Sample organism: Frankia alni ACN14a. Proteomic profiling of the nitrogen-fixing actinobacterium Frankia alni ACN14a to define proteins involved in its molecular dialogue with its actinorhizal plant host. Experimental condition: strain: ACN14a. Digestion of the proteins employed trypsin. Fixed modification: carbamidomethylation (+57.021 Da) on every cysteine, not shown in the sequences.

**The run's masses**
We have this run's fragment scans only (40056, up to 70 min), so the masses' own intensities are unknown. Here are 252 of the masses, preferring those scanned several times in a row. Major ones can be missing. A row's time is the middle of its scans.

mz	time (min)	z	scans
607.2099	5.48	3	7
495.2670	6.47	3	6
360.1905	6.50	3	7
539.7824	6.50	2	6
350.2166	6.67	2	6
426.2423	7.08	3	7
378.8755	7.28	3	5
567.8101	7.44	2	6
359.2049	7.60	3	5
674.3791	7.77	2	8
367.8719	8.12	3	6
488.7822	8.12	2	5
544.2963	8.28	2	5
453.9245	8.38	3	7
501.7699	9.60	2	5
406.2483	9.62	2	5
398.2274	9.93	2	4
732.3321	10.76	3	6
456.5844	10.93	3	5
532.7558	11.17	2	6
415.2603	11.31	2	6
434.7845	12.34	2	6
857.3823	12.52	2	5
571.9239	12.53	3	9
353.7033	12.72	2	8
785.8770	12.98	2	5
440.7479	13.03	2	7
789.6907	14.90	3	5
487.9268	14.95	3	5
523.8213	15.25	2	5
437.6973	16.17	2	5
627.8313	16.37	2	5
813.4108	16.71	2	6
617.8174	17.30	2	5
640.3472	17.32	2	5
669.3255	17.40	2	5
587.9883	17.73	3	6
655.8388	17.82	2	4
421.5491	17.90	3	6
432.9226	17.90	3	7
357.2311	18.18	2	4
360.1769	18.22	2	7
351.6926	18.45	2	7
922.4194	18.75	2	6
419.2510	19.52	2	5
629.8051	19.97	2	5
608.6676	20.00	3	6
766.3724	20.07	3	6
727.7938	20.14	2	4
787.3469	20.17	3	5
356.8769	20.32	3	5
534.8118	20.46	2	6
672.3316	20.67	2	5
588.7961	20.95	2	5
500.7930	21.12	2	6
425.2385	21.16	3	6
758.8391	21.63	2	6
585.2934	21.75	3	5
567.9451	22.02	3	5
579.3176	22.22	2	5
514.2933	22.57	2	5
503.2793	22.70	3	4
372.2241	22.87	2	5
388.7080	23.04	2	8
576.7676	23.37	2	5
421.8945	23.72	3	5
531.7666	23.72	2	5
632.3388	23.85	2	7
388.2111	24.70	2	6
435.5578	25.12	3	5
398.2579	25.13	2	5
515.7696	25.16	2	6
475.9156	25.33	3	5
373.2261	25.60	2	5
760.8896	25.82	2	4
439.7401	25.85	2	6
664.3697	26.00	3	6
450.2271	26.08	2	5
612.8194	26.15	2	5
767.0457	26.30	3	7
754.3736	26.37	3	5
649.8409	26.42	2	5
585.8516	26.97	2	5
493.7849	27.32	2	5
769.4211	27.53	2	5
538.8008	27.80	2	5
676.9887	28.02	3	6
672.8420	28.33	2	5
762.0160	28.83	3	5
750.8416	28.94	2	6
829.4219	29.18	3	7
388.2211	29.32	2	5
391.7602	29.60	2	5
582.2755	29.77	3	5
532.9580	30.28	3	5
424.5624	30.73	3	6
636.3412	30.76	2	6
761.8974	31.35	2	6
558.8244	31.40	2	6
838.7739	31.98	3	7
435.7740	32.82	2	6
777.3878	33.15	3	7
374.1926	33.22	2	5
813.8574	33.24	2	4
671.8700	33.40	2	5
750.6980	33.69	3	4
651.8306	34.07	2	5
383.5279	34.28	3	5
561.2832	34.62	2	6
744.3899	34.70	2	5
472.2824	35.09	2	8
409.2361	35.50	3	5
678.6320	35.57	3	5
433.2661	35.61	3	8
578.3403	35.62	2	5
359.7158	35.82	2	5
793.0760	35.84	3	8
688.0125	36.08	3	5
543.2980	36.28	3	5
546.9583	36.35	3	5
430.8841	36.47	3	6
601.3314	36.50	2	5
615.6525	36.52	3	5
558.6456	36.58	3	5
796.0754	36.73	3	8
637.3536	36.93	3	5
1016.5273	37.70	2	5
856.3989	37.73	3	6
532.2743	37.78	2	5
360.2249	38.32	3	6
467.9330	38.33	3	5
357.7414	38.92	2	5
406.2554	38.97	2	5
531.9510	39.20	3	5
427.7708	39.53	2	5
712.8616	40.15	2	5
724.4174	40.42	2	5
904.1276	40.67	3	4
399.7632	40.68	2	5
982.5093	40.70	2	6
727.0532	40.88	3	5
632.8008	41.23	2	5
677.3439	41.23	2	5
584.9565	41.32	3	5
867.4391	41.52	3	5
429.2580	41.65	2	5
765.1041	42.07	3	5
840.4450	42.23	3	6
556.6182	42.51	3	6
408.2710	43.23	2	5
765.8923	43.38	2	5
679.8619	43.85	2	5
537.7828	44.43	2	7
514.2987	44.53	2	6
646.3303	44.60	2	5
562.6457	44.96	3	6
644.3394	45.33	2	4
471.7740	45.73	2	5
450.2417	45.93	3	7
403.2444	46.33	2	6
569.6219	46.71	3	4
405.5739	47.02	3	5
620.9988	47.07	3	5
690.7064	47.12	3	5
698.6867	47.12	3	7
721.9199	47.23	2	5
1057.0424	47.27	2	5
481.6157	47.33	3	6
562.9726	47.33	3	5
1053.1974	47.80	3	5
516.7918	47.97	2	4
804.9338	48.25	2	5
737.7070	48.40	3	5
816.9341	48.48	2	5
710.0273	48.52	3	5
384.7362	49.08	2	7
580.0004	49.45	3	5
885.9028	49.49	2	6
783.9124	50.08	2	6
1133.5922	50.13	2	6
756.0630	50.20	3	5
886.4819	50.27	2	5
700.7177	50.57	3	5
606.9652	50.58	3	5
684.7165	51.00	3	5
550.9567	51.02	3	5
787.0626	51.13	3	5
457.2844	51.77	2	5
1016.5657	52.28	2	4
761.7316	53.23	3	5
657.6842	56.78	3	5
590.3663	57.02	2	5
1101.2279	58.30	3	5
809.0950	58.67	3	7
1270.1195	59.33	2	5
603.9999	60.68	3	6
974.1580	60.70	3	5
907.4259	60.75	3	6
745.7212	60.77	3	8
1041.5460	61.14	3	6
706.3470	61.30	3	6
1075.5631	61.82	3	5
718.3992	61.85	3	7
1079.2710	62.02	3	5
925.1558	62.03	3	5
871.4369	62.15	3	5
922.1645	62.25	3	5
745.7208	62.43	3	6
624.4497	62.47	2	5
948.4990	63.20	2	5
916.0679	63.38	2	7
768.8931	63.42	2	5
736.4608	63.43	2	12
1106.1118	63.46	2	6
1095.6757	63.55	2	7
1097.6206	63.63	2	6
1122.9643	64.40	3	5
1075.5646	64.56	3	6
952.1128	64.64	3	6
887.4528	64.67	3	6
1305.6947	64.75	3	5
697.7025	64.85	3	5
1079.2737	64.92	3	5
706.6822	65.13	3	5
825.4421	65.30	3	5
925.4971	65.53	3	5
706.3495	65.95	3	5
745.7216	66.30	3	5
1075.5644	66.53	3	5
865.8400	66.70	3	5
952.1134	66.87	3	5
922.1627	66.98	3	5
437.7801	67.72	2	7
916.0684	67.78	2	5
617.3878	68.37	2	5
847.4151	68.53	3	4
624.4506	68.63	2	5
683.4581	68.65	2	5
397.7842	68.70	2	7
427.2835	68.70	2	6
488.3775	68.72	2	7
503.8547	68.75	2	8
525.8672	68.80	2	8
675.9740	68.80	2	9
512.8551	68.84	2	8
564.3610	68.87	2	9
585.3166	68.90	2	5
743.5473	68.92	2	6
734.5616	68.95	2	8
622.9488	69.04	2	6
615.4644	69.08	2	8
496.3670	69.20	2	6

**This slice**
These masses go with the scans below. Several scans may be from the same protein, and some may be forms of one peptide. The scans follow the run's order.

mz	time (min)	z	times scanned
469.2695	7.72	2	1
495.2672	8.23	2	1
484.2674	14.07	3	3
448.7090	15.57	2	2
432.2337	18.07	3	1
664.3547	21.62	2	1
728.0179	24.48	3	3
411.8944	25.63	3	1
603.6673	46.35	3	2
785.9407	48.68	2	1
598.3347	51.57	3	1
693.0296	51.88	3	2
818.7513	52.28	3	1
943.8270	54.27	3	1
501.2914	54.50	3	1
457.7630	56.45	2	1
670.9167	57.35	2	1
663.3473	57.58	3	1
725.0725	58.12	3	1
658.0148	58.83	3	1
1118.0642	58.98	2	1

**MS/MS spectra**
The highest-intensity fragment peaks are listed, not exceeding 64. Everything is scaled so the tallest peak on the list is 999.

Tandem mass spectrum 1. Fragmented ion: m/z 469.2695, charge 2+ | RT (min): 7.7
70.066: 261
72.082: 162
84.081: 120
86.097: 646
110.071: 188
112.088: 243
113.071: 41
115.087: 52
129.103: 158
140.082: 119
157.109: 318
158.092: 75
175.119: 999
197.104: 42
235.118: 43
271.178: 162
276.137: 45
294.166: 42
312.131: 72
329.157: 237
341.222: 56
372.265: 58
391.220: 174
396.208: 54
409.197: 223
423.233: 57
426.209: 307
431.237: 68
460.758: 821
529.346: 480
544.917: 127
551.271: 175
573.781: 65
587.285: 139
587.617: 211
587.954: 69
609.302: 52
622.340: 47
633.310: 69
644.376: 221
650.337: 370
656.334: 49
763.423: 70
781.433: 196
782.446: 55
Peptide: RHDAAVIR
Assignment confidence: 99%
From: DAGKc domain-containing protein (FRAAL5995, Q0RD54)
Matched peaks:
- 175.119: y1
- 529.346: y5
- 644.376: y6
- 781.433: y7
- 391.220: y7^2
- 294.166: b2
- 409.197: b3
- 551.271: b5
- 276.137: b5^2
- 650.337: b6
- 763.423: b7
- 157.109: y1-H2O
- 158.092: y1-NH3
- 271.178: y2-NH3
- 633.310: b6-NH3
- 622.340: a6
- 460.758: parent-NH3^2
- 72.082: imm V
- 86.097: imm L/I
- 110.071: imm H
- 112.088: imm R-NH3

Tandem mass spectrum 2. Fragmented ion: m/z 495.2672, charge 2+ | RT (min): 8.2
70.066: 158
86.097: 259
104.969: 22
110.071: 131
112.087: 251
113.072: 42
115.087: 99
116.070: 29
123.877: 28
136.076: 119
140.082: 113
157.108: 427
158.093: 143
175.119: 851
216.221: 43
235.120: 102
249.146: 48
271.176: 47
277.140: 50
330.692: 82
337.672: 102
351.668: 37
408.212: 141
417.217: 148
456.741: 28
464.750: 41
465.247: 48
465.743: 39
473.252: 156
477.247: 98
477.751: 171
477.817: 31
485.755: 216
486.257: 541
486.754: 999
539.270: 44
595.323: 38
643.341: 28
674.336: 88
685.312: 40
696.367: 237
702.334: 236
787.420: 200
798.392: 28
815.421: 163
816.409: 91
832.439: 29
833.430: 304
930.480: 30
Peptide: RHTGSYLR
Assignment confidence: 99%
From: Luciferase-like domain-containing protein (FRAAL0072, Q0RUI5)
Matched peaks:
- 175.119: y1
- 595.323: y5
- 696.367: y6
- 833.430: y7
- 417.217: y7^2
- 539.270: b5
- 702.334: b6
- 351.668: b6^2
- 815.421: b7
- 408.212: b7^2
- 157.108: y1-H2O
- 158.093: y1-NH3
- 271.176: y2-NH3
- 816.409: y7-NH3
- 277.140: b2-NH3
- 685.312: b6-NH3
- 798.392: b7-NH3
- 674.336: a6
- 787.420: a7
- 486.257: parent-H2O^2
- 486.754: parent-NH3^2
- 86.097: imm L/I
- 110.071: imm H
- 112.087: imm R-NH3
- 136.076: imm Y

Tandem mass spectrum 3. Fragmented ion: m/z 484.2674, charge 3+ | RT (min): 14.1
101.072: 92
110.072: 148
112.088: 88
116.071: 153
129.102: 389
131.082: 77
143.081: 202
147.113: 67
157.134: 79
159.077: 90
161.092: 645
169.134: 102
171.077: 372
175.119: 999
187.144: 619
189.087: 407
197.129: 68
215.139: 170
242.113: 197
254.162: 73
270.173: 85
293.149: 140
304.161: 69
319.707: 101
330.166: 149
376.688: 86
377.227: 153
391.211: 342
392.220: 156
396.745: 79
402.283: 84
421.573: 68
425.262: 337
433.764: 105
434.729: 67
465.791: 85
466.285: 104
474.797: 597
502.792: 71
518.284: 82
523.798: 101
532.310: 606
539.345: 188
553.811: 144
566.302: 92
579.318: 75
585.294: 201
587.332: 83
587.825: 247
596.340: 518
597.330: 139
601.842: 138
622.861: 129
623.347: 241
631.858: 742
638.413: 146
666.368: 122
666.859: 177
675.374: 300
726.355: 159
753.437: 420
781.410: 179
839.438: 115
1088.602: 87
Peptide: TSAQDVPRPPARR
Assignment confidence: 99%
From: Luciferase-like domain-containing protein (FRAAL0072, Q0RUI5)
Matched peaks:
- 175.119: y1
- 425.262: y7^2
- 474.797: y8^2
- 532.310: y9^2
- 596.340: y10^2
- 631.858: y11^2
- 421.573: y11^3
- 675.374: y12^2
- 189.087: b2
- 466.285: y8-NH3^2
- 523.798: y9-NH3^2
- 587.332: y10-H2O^2
- 587.825: y10-NH3^2
- 623.347: y11-NH3^2
- 666.368: y12-H2O^2
- 666.859: y12-NH3^2
- 171.077: b2-H2O
- 242.113: b3-H2O
- 161.092: a2
- 131.082: internal SA-CO
- 159.077: internal SA
- 169.134: internal VP-CO
- 197.129: internal VP
- 254.162: internal PR
- 101.072: imm Q
- 112.088: imm R-NH3

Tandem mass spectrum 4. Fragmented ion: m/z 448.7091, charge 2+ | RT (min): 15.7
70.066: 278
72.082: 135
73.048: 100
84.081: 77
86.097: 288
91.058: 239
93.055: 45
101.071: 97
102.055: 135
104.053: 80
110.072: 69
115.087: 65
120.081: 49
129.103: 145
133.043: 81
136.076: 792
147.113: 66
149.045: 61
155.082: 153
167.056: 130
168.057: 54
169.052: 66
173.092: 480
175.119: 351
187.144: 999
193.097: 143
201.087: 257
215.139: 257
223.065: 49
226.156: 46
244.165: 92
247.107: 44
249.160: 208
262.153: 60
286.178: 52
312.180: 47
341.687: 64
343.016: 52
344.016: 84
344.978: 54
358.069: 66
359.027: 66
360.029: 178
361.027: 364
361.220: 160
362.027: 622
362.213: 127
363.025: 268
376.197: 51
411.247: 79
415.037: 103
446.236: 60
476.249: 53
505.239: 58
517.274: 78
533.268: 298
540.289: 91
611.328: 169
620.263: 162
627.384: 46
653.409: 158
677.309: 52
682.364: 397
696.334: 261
Peptide: AEYGDVSR
Assignment confidence: 99%
From: DAGKc domain-containing protein (FRAAL5995, Q0RD54)
Matched peaks:
- 175.119: y1
- 262.153: y2
- 361.220: y3
- 476.249: y4
- 533.268: y5
- 696.334: y6
- 201.087: b2
- 173.092: a2
- 72.082: imm V
- 102.055: imm E
- 136.076: imm Y

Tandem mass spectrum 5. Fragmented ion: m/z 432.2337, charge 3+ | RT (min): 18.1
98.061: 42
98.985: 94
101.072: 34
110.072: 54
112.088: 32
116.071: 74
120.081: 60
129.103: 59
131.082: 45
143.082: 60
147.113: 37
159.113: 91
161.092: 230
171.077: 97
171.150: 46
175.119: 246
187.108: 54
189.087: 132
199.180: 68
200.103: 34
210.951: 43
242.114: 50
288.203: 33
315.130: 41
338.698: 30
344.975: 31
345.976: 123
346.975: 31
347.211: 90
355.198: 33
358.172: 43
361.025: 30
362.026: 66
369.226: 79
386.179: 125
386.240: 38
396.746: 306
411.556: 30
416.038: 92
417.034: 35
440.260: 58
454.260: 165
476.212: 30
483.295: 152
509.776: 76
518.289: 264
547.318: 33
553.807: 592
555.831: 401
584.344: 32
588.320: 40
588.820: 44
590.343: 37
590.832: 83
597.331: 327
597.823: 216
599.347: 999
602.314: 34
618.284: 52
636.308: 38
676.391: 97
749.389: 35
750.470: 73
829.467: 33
Relative to scan 3, this peptide measures about 156.10 Da lighter. Recurring here: that scan's b2 and y1. Moved by the same mass, divided by the ion's charge: scan 3's y7^2 to 347.211 (y6^2 here), y8^2 to 396.746 (y7^2 here), y9^2 to 454.260 (y8^2 here), y10^2 to 518.289 (y9^2 here), y11^2 to 553.807 (y10^2 here).
Peptide: TSAQDVPRPPAR
Assignment confidence: 99%
From: Luciferase-like domain-containing protein (FRAAL0072, Q0RUI5)
Matched peaks:
- 175.119: y1
- 440.260: y4
- 347.211: y6^2
- 396.746: y7^2
- 454.260: y8^2
- 518.289: y9^2
- 553.807: y10^2
- 189.087: b2
- 676.391: y6-NH3
- 338.698: y6-NH3^2
- 509.776: y9-NH3^2
- 588.320: y11-H2O^2
- 171.077: b2-H2O
- 242.114: b3-H2O
- 161.092: a2
- 200.103: internal AQ
- 315.130: internal AQD
- 101.072: imm Q
- 112.088: imm R-NH3
- 588.820: y11-H2O^2 isotope
Probably co-isolated: RNDPNITPPAAK, charge 3, m/z 431.90; its peaks: y1 147.113, b3 386.179, y4 386.240, y5 483.295, y6 584.344

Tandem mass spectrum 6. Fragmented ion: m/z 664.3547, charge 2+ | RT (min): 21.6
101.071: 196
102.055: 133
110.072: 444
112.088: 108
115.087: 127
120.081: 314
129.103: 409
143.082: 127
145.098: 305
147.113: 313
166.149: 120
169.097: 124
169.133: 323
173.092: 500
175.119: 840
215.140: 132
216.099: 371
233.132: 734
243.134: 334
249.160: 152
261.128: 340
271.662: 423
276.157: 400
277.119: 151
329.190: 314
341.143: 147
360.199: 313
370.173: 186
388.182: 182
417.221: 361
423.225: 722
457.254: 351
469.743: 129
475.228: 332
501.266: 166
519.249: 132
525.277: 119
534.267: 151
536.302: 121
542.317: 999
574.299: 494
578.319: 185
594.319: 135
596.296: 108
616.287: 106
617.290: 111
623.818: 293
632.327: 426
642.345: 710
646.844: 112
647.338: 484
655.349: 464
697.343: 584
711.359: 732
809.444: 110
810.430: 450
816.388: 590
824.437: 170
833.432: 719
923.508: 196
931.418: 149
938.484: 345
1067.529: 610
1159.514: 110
Peptide: TASQILGDGRGPR
Assignment confidence: 80%
Alternatives: another sequence or form 20%
From: DAGKc domain-containing protein (FRAAL5995, Q0RD54), if the peptide is right
Matched peaks:
- 175.119: y1
- 329.190: y3
- 542.317: y5
- 578.319: y11^2
- 173.092: b2
- 388.182: b4
- 501.266: b5
- 697.343: y7-NH3
- 809.444: y8-H2O
- 810.430: y8-NH3
- 923.508: y9-NH3
- 370.173: b4-H2O
- 145.098: a2
- 655.349: parent-H2O^2
- 101.071: imm Q
- 112.088: imm R-NH3

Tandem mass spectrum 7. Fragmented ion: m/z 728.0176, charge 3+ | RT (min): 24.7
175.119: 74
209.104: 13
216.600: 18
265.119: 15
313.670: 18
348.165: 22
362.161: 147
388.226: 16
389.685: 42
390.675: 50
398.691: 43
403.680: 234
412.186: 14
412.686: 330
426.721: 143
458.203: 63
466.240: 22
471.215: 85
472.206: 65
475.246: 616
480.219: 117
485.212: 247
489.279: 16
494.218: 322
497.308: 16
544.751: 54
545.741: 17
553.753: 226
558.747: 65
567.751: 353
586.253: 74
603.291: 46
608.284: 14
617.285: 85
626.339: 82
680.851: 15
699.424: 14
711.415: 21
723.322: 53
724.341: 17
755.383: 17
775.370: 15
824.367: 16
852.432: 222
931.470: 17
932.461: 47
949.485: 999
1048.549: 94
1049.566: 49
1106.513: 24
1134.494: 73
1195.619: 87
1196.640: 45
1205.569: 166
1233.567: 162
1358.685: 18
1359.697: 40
Peptide: DRADGAHTYFVPPEHTAAAR
Assignment confidence: 99%
From: Luciferase-like domain-containing protein (FRAAL0072, Q0RUI5)
Matched peaks:
- 175.119: y1
- 388.226: y4
- 489.279: y5
- 626.339: y6
- 313.670: y6^2
- 755.383: y7
- 852.432: y8
- 426.721: y8^2
- 949.485: y9
- 475.246: y9^2
- 1048.549: y10
- 1195.619: y11
- 1358.685: y12
- 458.203: b4
- 586.253: b6
- 723.322: b7
- 362.161: b7^2
- 824.367: b8
- 412.686: b8^2
- 494.218: b9^2
- 1134.494: b10
- 567.751: b10^2
- 1233.567: b11
- 617.285: b11^2
- 931.470: y9-H2O
- 932.461: y9-NH3
- 466.240: y9-H2O^2
- 403.680: b8-H2O^2
- 485.212: b9-H2O^2
- 558.747: b10-H2O^2
- 608.284: b11-H2O^2
- 1205.569: a11
- 209.104: internal AH
- 265.119: internal TY
- 412.186: internal TYF

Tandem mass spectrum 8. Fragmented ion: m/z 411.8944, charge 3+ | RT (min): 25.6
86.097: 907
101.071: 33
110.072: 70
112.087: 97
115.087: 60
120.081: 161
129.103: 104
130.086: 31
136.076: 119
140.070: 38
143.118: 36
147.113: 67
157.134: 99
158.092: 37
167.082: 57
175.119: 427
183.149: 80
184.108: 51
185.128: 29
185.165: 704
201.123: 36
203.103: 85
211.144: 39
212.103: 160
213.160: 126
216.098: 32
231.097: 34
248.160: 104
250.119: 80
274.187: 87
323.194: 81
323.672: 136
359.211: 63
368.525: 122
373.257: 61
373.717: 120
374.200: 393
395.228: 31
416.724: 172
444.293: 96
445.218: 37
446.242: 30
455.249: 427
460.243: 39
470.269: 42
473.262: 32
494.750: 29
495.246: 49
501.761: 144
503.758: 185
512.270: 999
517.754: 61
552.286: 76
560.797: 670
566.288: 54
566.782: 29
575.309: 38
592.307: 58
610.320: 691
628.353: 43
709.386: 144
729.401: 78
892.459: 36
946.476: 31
Peptide: LPNYTSNLRR
Assignment confidence: 99%
From: Luciferase-like domain-containing protein (FRAAL0072, Q0RUI5)
Matched peaks:
- 175.119: y1
- 323.194: y5^2
- 373.717: y6^2
- 455.249: y7^2
- 512.270: y8^2
- 560.797: y9^2
- 374.200: y9^3
- 211.144: b2
- 158.092: y1-NH3
- 628.353: y5-NH3
- 729.401: y6-NH3
- 892.459: y7-NH3
- 446.242: y7-H2O^2
- 503.758: y8-NH3^2
- 552.286: y9-NH3^2
- 183.149: a2
- 184.108: internal PN-CO
- 212.103: internal PN
- 86.097: imm L/I
- 112.087: imm R-NH3
- 136.076: imm Y

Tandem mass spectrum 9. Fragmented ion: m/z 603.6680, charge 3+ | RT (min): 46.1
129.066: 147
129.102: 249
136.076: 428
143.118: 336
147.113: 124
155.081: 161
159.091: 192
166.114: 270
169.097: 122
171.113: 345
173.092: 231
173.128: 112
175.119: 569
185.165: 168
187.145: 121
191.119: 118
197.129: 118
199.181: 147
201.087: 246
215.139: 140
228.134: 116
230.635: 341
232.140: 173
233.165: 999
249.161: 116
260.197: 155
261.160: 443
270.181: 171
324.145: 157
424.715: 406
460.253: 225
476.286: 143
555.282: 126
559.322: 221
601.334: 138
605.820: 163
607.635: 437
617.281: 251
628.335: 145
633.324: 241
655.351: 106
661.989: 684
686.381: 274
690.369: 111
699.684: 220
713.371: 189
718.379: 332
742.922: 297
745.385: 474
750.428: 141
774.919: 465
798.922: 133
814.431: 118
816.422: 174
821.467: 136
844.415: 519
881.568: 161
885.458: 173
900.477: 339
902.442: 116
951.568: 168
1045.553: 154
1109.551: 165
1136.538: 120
Peptide: FLLGLGVSHAELM[Oxidation]HIR
Assignment confidence: 90%
From: Luciferase-like domain-containing protein (FRAAL0072, Q0RUI5)
Matched peaks:
- 175.119: y1
- 814.431: y6
- 885.458: y7
- 1109.551: y9
- 555.282: y9^2
- 633.324: y11^2
- 718.379: y13^2
- 774.919: y14^2
- 261.160: b2
- 750.428: y6-CH4SO
- 821.467: y7-CH4SO
- 1045.553: y9-CH4SO
- 686.381: y13-CH4SO^2
- 742.922: y14-CH4SO^2
- 233.165: a2
- 228.134: internal GLG
- 270.181: internal LGV

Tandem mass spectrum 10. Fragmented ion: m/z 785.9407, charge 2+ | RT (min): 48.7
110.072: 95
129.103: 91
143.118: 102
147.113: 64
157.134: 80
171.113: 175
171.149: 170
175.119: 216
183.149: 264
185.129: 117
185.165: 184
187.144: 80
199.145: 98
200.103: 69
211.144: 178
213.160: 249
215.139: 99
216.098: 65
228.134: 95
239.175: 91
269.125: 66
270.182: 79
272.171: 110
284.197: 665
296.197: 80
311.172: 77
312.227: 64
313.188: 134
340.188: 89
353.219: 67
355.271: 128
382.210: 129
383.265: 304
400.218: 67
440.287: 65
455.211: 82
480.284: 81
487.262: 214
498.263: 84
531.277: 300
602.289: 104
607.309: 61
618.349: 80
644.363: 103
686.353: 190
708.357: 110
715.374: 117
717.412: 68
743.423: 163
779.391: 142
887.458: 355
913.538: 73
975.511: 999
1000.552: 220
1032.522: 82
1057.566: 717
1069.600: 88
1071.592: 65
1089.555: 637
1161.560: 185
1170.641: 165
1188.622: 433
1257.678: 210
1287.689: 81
Peptide: GLLVVNPVATTTTER
Assignment confidence: 99%
From: DAGKc domain-containing protein (FRAAL5995, Q0RD54)
Matched peaks:
- 175.119: y1
- 607.309: y5
- 708.357: y6
- 779.391: y7
- 975.511: y9
- 1089.555: y10
- 1188.622: y11
- 1287.689: y12
- 171.113: b2
- 284.197: b3
- 383.265: b4
- 143.118: a2
- 355.271: a4
- 311.172: internal VNP
- 312.227: internal LVV
- 313.188: internal VVN
- 382.210: internal NPVA
Probably co-isolated: VVPLEDAEVSAELAK, charge 2, m/z 785.42; its peaks: y1 147.113, b2 199.145, b3 296.197, y6 618.349, y7 717.412, y10 1032.522, y11 1161.560

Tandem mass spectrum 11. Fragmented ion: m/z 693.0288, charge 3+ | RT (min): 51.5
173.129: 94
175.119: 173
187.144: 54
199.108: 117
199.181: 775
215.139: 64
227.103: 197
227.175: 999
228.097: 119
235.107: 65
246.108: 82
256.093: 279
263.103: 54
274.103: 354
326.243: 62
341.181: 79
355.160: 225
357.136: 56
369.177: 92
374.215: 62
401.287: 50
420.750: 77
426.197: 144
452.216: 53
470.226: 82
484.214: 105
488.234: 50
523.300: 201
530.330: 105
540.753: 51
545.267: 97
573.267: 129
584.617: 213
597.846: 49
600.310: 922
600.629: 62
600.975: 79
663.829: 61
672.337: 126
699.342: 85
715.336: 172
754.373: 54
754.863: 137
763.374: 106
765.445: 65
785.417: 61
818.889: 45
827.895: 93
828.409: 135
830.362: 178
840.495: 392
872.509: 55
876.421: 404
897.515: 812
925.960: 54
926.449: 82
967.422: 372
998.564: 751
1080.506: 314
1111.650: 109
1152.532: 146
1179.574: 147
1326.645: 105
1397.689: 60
Peptide: LLVPEQAFVLHDDPEQAR
Assignment confidence: 99%
From: Luciferase-like domain-containing protein (FRAAL0072, Q0RUI5)
Matched peaks:
- 175.119: y1
- 374.215: y3
- 600.310: y5
- 715.336: y6
- 830.362: y7
- 967.422: y8
- 484.214: y8^2
- 1080.506: y9
- 540.753: y9^2
- 1179.574: y10
- 1326.645: y11
- 663.829: y11^2
- 1397.689: y12
- 699.342: y12^2
- 763.374: y13^2
- 827.895: y14^2
- 876.421: y15^2
- 584.617: y15^3
- 925.960: y16^2
- 227.175: b2
- 326.243: b3
- 754.373: y13-H2O^2
- 754.863: y13-NH3^2
- 818.889: y14-H2O^2
- 199.181: a2
- 199.108: internal PE-CO
- 227.103: internal PE
- 355.160: internal PEQ
- 426.197: internal PEQA
- 573.267: internal PEQAF
- 672.337: internal PEQAFV
Probably co-isolated: DGTLTGPNVELLR, charge 2, m/z 692.88; its peaks: b3 274.103, y3 401.287, b5 488.234, y4 530.330, y7 840.495, y8 897.515, y9 998.564, y10 1111.650

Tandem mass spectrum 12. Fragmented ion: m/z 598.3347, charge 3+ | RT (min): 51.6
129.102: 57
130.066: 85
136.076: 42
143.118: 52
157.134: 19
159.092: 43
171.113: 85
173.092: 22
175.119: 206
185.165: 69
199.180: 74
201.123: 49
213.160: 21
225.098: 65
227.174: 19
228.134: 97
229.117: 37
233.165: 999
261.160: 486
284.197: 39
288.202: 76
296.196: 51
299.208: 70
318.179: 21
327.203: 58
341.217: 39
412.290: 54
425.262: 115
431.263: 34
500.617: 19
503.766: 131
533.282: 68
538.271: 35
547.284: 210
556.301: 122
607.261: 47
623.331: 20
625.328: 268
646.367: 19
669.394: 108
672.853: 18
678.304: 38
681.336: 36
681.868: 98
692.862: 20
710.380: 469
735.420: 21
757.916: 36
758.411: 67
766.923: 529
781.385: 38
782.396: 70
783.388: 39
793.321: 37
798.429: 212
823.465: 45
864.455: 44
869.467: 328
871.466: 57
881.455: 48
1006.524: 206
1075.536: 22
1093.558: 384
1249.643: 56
Against scan 9, this peptide measures about 16.00 Da lighter. Recurring here: scan 9's b2 and y1. Moved by the same mass, divided by the ion's charge: scan 9's y6 to 798.429, y7 to 869.467, y9 to 1093.558, y9^2 to 547.284, y11^2 to 625.328.
Peptide: FLLGLGVSHAELMHIR
Assignment confidence: 99%
From: Luciferase-like domain-containing protein (FRAAL0072, Q0RUI5)
Matched peaks:
- 175.119: y1
- 288.202: y2
- 425.262: y3
- 556.301: y4
- 798.429: y6
- 869.467: y7
- 1006.524: y8
- 503.766: y8^2
- 1093.558: y9
- 547.284: y9^2
- 1249.643: y11
- 625.328: y11^2
- 681.868: y12^2
- 710.380: y13^2
- 766.923: y14^2
- 823.465: y15^2
- 261.160: b2
- 431.263: b4
- 757.916: y14-H2O^2
- 758.411: y14-NH3^2
- 233.165: a2
- 143.118: internal LG-CO
- 171.113: internal LG
- 199.180: internal LL-CO
- 225.098: internal SH
- 227.174: internal LL
- 228.134: internal GLG
- 284.197: internal LLG
- 327.203: internal GLGV
- 341.217: internal LGLG

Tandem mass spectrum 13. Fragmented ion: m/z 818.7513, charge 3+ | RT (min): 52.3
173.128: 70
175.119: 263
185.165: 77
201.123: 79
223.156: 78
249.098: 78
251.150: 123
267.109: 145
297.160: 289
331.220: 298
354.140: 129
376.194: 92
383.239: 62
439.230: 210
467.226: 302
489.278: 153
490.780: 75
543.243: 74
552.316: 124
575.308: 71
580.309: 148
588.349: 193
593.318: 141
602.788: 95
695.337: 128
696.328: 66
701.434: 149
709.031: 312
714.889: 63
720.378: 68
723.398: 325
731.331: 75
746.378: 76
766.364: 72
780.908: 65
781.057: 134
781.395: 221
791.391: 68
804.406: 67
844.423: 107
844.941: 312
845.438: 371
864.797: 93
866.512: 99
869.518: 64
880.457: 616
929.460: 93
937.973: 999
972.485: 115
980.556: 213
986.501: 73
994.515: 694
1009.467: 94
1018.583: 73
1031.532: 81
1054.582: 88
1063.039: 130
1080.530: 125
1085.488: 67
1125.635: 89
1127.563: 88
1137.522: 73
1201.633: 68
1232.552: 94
Peptide: ISEHLDAGADQVAVQVLDFDRR
Assignment confidence: 99%
From: Luciferase-like domain-containing protein (FRAAL0072, Q0RUI5)
Matched peaks:
- 175.119: y1
- 331.220: y2
- 593.318: y4
- 297.160: y4^2
- 723.398: y12^2
- 780.908: y13^2
- 844.941: y15^2
- 880.457: y16^2
- 937.973: y17^2
- 994.515: y18^2
- 1063.039: y19^2
- 709.031: y19^3
- 1127.563: y20^2
- 781.057: y21^3
- 201.123: b2
- 467.226: b4
- 580.309: b5
- 695.337: b6
- 1009.467: b10
- 1137.522: b11
- 575.308: y4-H2O
- 804.406: y6-NH3
- 1031.532: y8-NH3
- 1201.633: y10-NH3
- 714.889: y12-NH3^2
- 929.460: y17-NH3^2
- 173.128: a2
- 439.230: a4
- 552.316: a5
- 223.156: internal HL-CO
- 249.098: internal EH-H2O
- 251.150: internal HL
- 267.109: internal EH
- 354.140: internal SEH
- 781.395: y21^3 isotope
- 845.438: y15^2 isotope
Probably co-isolated: AGEAEQVERDFVASTGVDLVHVK, charge 3, m/z 819.42; its peaks: y3 383.239, y8 866.512, b10 1085.488, y11 1125.635, b11 1232.552

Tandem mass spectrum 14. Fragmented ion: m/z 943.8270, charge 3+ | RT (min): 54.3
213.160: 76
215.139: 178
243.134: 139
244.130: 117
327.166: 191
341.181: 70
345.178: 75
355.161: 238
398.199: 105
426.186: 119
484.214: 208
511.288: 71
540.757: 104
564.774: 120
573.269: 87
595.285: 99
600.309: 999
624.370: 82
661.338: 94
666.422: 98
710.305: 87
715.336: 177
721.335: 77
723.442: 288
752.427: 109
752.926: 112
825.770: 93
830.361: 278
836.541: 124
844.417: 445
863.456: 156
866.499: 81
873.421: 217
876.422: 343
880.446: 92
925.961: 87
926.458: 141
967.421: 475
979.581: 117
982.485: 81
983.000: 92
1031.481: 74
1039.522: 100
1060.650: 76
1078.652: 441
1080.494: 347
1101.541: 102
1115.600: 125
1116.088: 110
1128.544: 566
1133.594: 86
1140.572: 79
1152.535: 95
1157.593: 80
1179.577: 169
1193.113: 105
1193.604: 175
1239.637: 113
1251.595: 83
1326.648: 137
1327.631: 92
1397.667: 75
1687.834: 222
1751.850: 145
Relative to scan 11, the neutral mass is about 752.39 Da heavier. Shared peaks include scan 11's y8^2, y9, y9^2, y10, y11, y12, y15^2 and y16^2. Shifted by that mass: that scan's b2 to 979.581 (b9 here), b3 to 1078.652 (b10 here).
Peptide: EILGPDKLLVPEQAFVLHDDPEQAR
Assignment confidence: 99%
From: Luciferase-like domain-containing protein (FRAAL0072, Q0RUI5)
Matched peaks:
- 600.309: y5
- 715.336: y6
- 830.361: y7
- 967.421: y8
- 484.214: y8^2
- 1080.494: y9
- 540.757: y9^2
- 1179.577: y10
- 1326.648: y11
- 1397.667: y12
- 1751.850: y15
- 876.422: y15^2
- 925.961: y16^2
- 982.485: y17^2
- 243.134: b2
- 866.499: b8
- 979.581: b9
- 1078.652: b10
- 752.427: b14^2
- 1115.600: b20^2
- 1060.650: b10-H2O
- 215.139: a2
- 213.160: internal LV
- 341.181: internal PDK
- 355.161: internal PEQ
- 573.269: internal PEQAF
- 666.422: internal PDKLLV
- 752.926: b14^2 isotope
- 926.458: y16^2 isotope
Probably co-isolated: SGVTVAIEDVVAPPNKAEILDDYEQR, charge 3, m/z 943.48; its peaks: b3 244.130, b4 345.178, y4 595.285, y14 1687.834

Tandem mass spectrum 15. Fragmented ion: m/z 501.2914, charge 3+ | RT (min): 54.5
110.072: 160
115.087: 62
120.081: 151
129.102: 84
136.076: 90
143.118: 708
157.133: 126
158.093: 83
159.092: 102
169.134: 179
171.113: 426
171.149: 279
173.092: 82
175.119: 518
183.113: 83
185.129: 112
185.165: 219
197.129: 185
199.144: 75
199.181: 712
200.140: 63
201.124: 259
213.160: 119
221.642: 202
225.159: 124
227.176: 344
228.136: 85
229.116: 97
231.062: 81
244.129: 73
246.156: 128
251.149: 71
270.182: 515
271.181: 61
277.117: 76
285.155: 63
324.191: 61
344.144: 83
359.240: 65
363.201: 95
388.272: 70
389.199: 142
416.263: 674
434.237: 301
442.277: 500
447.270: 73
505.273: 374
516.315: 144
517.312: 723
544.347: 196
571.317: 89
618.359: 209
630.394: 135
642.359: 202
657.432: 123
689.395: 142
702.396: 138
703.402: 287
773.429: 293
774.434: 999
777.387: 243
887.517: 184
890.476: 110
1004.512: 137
Peptide: EVLVTASLALAATSR
Assignment confidence: 98%
From: Luciferase-like domain-containing protein (FRAAL0072, Q0RUI5)
Matched peaks:
- 175.119: y1
- 363.201: y3
- 434.237: y4
- 505.273: y5
- 618.359: y6
- 689.395: y7
- 229.116: b2
- 158.093: y1-NH3
- 324.191: b3-H2O
- 201.124: a2

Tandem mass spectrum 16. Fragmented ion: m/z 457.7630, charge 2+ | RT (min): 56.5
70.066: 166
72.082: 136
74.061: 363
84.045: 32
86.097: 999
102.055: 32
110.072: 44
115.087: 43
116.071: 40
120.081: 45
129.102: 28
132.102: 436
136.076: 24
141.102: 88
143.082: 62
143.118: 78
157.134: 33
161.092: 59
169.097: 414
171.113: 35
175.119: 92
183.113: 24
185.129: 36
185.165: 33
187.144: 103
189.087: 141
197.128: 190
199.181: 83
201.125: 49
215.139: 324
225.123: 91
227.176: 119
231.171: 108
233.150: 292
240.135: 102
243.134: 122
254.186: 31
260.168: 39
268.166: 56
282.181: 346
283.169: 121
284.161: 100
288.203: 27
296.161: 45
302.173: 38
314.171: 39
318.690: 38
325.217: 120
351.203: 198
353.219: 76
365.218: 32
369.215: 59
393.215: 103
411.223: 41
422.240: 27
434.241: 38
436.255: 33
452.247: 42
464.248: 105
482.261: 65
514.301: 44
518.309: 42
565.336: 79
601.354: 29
Peptide: ELAPALSTL
Assignment confidence: 99%
From: Luciferase-like domain-containing protein (FRAAL0072, Q0RUI5)
Matched peaks:
- 132.102: y1
- 233.150: y2
- 601.354: y6
- 243.134: b2
- 314.171: b3
- 411.223: b4
- 482.261: b5
- 302.173: y3-H2O
- 225.123: b2-H2O
- 296.161: b3-H2O
- 393.215: b4-H2O
- 464.248: b5-H2O
- 102.055: a1
- 215.139: a2
- 141.102: internal AP-CO
- 157.134: internal LA-CO
- 161.092: internal ST-CO
- 169.097: internal AP
- 183.113: internal LS-H2O
- 185.129: internal LA
- 189.087: internal ST
- 201.125: internal LS
- 240.135: internal APA
- 282.181: internal LAP
- 353.219: internal LAPA
- 369.215: internal PALS
- 70.066: imm P
- 74.061: imm T
- 84.045: imm E-H2O
- 86.097: imm L/I

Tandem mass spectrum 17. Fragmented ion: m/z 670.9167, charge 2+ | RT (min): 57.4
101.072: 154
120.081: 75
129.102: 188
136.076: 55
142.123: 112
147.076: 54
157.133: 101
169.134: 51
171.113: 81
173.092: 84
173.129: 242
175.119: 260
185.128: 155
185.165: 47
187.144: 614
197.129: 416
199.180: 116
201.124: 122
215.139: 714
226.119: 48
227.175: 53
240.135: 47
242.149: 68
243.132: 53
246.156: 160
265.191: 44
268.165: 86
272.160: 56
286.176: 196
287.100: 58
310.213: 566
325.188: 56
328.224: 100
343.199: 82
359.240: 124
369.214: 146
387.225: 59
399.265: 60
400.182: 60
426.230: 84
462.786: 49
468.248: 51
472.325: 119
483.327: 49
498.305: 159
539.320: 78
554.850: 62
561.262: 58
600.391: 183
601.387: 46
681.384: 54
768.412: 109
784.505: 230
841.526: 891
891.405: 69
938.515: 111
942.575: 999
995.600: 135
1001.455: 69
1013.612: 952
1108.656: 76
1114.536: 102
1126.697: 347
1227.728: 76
Peptide: ITIATGIAQILAR
Assignment confidence: 99%
From: Luciferase-like domain-containing protein (FRAAL0072, Q0RUI5)
Matched peaks:
- 175.119: y1
- 246.156: y2
- 359.240: y3
- 472.325: y4
- 784.505: y7
- 841.526: y8
- 942.575: y9
- 1013.612: y10
- 1126.697: y11
- 215.139: b2
- 328.224: b3
- 399.265: b4
- 462.786: y9-H2O^2
- 995.600: y10-H2O
- 498.305: y10-H2O^2
- 554.850: y11-H2O^2
- 197.129: b2-H2O
- 310.213: b3-H2O
- 539.320: b6-H2O
- 187.144: a2
- 157.133: internal IA-CO
- 171.113: internal GI
- 173.092: internal AT
- 185.128: internal IA
- 199.180: internal IL-CO
- 227.175: internal IL
- 242.149: internal QI
- 268.165: internal TIA-H2O
- 272.160: internal TGI
- 286.176: internal TIA
- 343.199: internal IATG
- 387.225: internal TIAT
- 101.072: imm Q

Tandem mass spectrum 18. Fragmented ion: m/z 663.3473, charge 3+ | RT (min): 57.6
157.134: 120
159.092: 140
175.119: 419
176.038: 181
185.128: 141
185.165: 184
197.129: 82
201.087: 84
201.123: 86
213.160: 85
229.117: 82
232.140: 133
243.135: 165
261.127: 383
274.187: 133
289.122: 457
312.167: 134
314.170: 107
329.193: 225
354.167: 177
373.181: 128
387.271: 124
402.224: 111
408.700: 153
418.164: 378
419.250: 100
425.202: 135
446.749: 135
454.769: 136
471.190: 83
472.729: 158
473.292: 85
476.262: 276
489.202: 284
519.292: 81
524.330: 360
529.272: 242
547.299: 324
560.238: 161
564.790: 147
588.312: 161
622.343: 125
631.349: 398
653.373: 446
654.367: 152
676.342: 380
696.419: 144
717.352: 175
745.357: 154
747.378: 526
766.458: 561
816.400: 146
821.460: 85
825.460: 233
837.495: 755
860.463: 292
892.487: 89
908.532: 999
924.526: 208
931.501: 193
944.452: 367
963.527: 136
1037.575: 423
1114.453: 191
Peptide: NPLTM[Oxidation]TAAQLALAEAFPGR
Assignment confidence: 99%
From: Luciferase-like domain-containing protein (FRAAL0072, Q0RUI5)
Matched peaks:
- 175.119: y1
- 232.140: y2
- 329.193: y3
- 476.262: y4
- 547.299: y5
- 676.342: y6
- 747.378: y7
- 860.463: y8
- 931.501: y9
- 622.343: y12^2
- 745.357: b7
- 816.400: b8
- 944.452: b9
- 312.167: y3-NH3
- 314.170: internal LAE

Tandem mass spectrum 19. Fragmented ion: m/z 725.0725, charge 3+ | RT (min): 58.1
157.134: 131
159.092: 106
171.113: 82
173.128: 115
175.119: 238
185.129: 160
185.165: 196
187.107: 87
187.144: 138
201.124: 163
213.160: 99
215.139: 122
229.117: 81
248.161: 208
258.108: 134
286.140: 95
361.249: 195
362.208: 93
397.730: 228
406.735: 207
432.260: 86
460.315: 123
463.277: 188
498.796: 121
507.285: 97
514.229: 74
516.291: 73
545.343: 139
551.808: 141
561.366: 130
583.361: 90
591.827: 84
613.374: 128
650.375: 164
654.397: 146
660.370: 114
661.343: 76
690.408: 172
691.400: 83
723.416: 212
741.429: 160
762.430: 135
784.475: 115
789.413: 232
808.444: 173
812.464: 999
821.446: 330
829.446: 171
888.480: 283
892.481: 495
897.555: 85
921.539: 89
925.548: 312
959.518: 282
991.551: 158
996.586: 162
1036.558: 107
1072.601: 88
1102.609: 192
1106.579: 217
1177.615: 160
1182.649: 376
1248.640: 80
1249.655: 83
Peptide: VRDVLASALAADVAMETVLTK
Assignment confidence: 90%
From: DAGKc domain-containing protein (FRAAL5995, Q0RD54)
Matched peaks:
- 248.161: y2
- 361.249: y3
- 460.315: y4
- 561.366: y5
- 690.408: y6
- 821.446: y7
- 892.481: y8
- 991.551: y9
- 1106.579: y10
- 1177.615: y11
- 959.518: y19^2
- 583.361: b5
- 654.397: b6
- 741.429: b7
- 812.464: b8
- 406.735: b8^2
- 925.548: b9
- 463.277: b9^2
- 996.586: b10
- 498.796: b10^2
- 1182.649: b12
- 591.827: b12^2
- 723.416: b7-H2O
- 362.208: b7-H2O^2
- 397.730: b8-H2O^2
- 897.555: a9
- 157.134: internal LA-CO
- 171.113: internal VA
- 173.128: internal TV-CO
- 185.129: internal LA
- 185.165: internal VL-CO
- 187.144: internal LT-CO
- 201.124: internal TV
- 213.160: internal VL
- 215.139: internal LT
- 258.108: internal AAD
- 286.140: internal ADV

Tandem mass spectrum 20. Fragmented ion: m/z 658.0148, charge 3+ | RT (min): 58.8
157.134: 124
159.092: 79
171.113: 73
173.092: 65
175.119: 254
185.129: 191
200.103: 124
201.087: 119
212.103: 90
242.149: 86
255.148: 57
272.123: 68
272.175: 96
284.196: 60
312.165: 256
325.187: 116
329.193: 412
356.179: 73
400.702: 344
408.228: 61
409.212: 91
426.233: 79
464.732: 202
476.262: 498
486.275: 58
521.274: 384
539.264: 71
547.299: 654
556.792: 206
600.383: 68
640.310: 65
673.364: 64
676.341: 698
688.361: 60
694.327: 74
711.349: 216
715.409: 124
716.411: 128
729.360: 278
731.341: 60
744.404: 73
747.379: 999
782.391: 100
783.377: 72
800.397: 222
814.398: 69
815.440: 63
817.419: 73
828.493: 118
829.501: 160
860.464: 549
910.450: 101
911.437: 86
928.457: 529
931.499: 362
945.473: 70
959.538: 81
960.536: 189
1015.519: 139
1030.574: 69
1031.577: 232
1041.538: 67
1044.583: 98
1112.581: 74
Relative to scan 18, this peptide measures about 16.00 Da lighter. Recurring here: scan 18's y1, y3, y4, y5, y6, y7, y8 and y9. Shifted by that mass: that scan's b7 to 729.360, b8 to 800.397, b9 to 928.457.
Peptide: NPLTMTAAQLALAEAFPGR
Assignment confidence: 95%
From: Luciferase-like domain-containing protein (FRAAL0072, Q0RUI5)
Matched peaks:
- 175.119: y1
- 329.193: y3
- 476.262: y4
- 547.299: y5
- 676.341: y6
- 747.379: y7
- 860.464: y8
- 931.499: y9
- 1044.583: y10
- 212.103: b2
- 325.187: b3
- 426.233: b4
- 729.360: b7
- 800.397: b8
- 928.457: b9
- 1041.538: b10
- 1112.581: b11
- 312.165: y3-NH3
- 408.228: b4-H2O
- 409.212: b4-NH3
- 539.264: b5-H2O
- 640.310: b6-H2O
- 711.349: b7-H2O
- 782.391: b8-H2O
- 783.377: b8-NH3
- 910.450: b9-H2O
- 911.437: b9-NH3
- 157.134: internal LA-CO
- 173.092: internal TA
- 185.129: internal LA
- 200.103: internal AQ
- 201.087: internal AE
- 242.149: internal QL
- 272.123: internal AEA

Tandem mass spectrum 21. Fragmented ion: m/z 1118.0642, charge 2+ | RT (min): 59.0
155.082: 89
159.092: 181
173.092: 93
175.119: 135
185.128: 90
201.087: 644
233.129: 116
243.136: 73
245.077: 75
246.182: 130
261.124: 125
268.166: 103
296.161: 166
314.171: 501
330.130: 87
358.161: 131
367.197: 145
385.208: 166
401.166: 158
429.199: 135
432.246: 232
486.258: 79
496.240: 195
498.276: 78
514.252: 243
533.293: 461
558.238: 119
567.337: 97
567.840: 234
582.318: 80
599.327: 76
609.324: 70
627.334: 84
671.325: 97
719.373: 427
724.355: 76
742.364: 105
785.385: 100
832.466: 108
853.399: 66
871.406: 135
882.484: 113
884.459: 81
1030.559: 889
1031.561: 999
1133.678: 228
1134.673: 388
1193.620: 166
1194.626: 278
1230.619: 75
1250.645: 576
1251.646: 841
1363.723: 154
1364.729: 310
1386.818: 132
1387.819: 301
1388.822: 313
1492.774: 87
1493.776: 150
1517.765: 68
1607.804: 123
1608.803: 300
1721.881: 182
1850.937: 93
Peptide: EAIAELDELGYPTLWTGEVK isolated at M+1
Assignment confidence: 99%
From: Luciferase-like domain-containing protein (FRAAL0072, Q0RUI5)
Matched peaks:
- 246.182: y2
- 432.246: y4
- 533.293: y5
- 719.373: y6
- 1030.559: y9
- 1193.620: y10
- 1250.645: y11
- 1363.723: y12
- 1492.774: y13
- 1607.804: y14
- 201.087: b2
- 314.171: b3
- 385.208: b4
- 514.252: b5
- 627.334: b6
- 742.364: b7
- 871.406: b8
- 296.161: b3-H2O
- 367.197: b4-H2O
- 496.240: b5-H2O
- 609.324: b6-H2O
- 724.355: b7-H2O
- 853.399: b8-H2O
- 173.092: a2
- 486.258: a5
- 185.128: internal AI
- 233.129: internal YP-CO
- 243.136: internal EL
- 245.077: internal DE
- 261.124: internal YP
- 358.161: internal ELD
- 429.199: internal AELD
- 159.092: imm W
- 1031.561: y9 isotope
- 1194.626: y10 isotope
- 1251.646: y11 isotope
- 1364.729: y12 isotope
- 1493.776: y13 isotope
- 1608.803: y14 isotope

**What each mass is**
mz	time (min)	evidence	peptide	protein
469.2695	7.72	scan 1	RHDAAVIR	DAGKc domain-containing protein (Q0RD54)
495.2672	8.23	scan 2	RHTGSYLR	Luciferase-like domain-containing protein (Q0RUI5)
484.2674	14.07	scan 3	TSAQDVPRPPARR	Luciferase-like domain-containing protein (Q0RUI5)
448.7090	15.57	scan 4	AEYGDVSR	DAGKc domain-containing protein (Q0RD54)
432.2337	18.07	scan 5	TSAQDVPRPPAR	Luciferase-like domain-containing protein (Q0RUI5)
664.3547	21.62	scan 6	TASQILGDGRGPR (uncertain)	DAGKc domain-containing protein (Q0RD54), if the peptide is right
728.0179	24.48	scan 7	DRADGAHTYFVPPEHTAAAR	Luciferase-like domain-containing protein (Q0RUI5)
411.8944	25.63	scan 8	LPNYTSNLRR	Luciferase-like domain-containing protein (Q0RUI5)
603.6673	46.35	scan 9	FLLGLGVSHAELM[Oxidation]HIR	Luciferase-like domain-containing protein (Q0RUI5)
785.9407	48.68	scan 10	GLLVVNPVATTTTER	DAGKc domain-containing protein (Q0RD54)
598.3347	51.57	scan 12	FLLGLGVSHAELMHIR	Luciferase-like domain-containing protein (Q0RUI5)
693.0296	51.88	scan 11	LLVPEQAFVLHDDPEQAR	Luciferase-like domain-containing protein (Q0RUI5)
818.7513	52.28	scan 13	ISEHLDAGADQVAVQVLDFDRR	Luciferase-like domain-containing protein (Q0RUI5)
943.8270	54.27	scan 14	EILGPDKLLVPEQAFVLHDDPEQAR	Luciferase-like domain-containing protein (Q0RUI5)
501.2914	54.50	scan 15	EVLVTASLALAATSR	Luciferase-like domain-containing protein (Q0RUI5)
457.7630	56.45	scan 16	ELAPALSTL	Luciferase-like domain-containing protein (Q0RUI5)
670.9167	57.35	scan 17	ITIATGIAQILAR	Luciferase-like domain-containing protein (Q0RUI5)
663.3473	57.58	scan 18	NPLTM[Oxidation]TAAQLALAEAFPGR	Luciferase-like domain-containing protein (Q0RUI5)
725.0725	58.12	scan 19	VRDVLASALAADVAMETVLTK	DAGKc domain-containing protein (Q0RD54)
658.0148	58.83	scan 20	NPLTMTAAQLALAEAFPGR	Luciferase-like domain-containing protein (Q0RUI5)
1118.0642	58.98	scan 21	EAIAELDELGYPTLWTGEVK isolated at M+1	Luciferase-like domain-containing protein (Q0RUI5)

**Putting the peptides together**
- Scans 1, 4, 10 and 19: 4 peptides of DAGKc domain-containing protein (FRAAL5995, Q0RD54). These scans cover residues 21-56, 149-156 and 346-353 of its 388 residues. Scan 6 may belong here too.
- Scans 2, 3, 5, 7, 8, 9, 11, 12, 13, 14, 15, 16, 17, 18, 20 and 21: 14 peptides of Luciferase-like domain-containing protein (FRAAL0072, Q0RUI5). These scans cover residues 2-14, 36-55, 58-120, 172-216, 221-238, 271-292 and 301-309 of its 309 residues.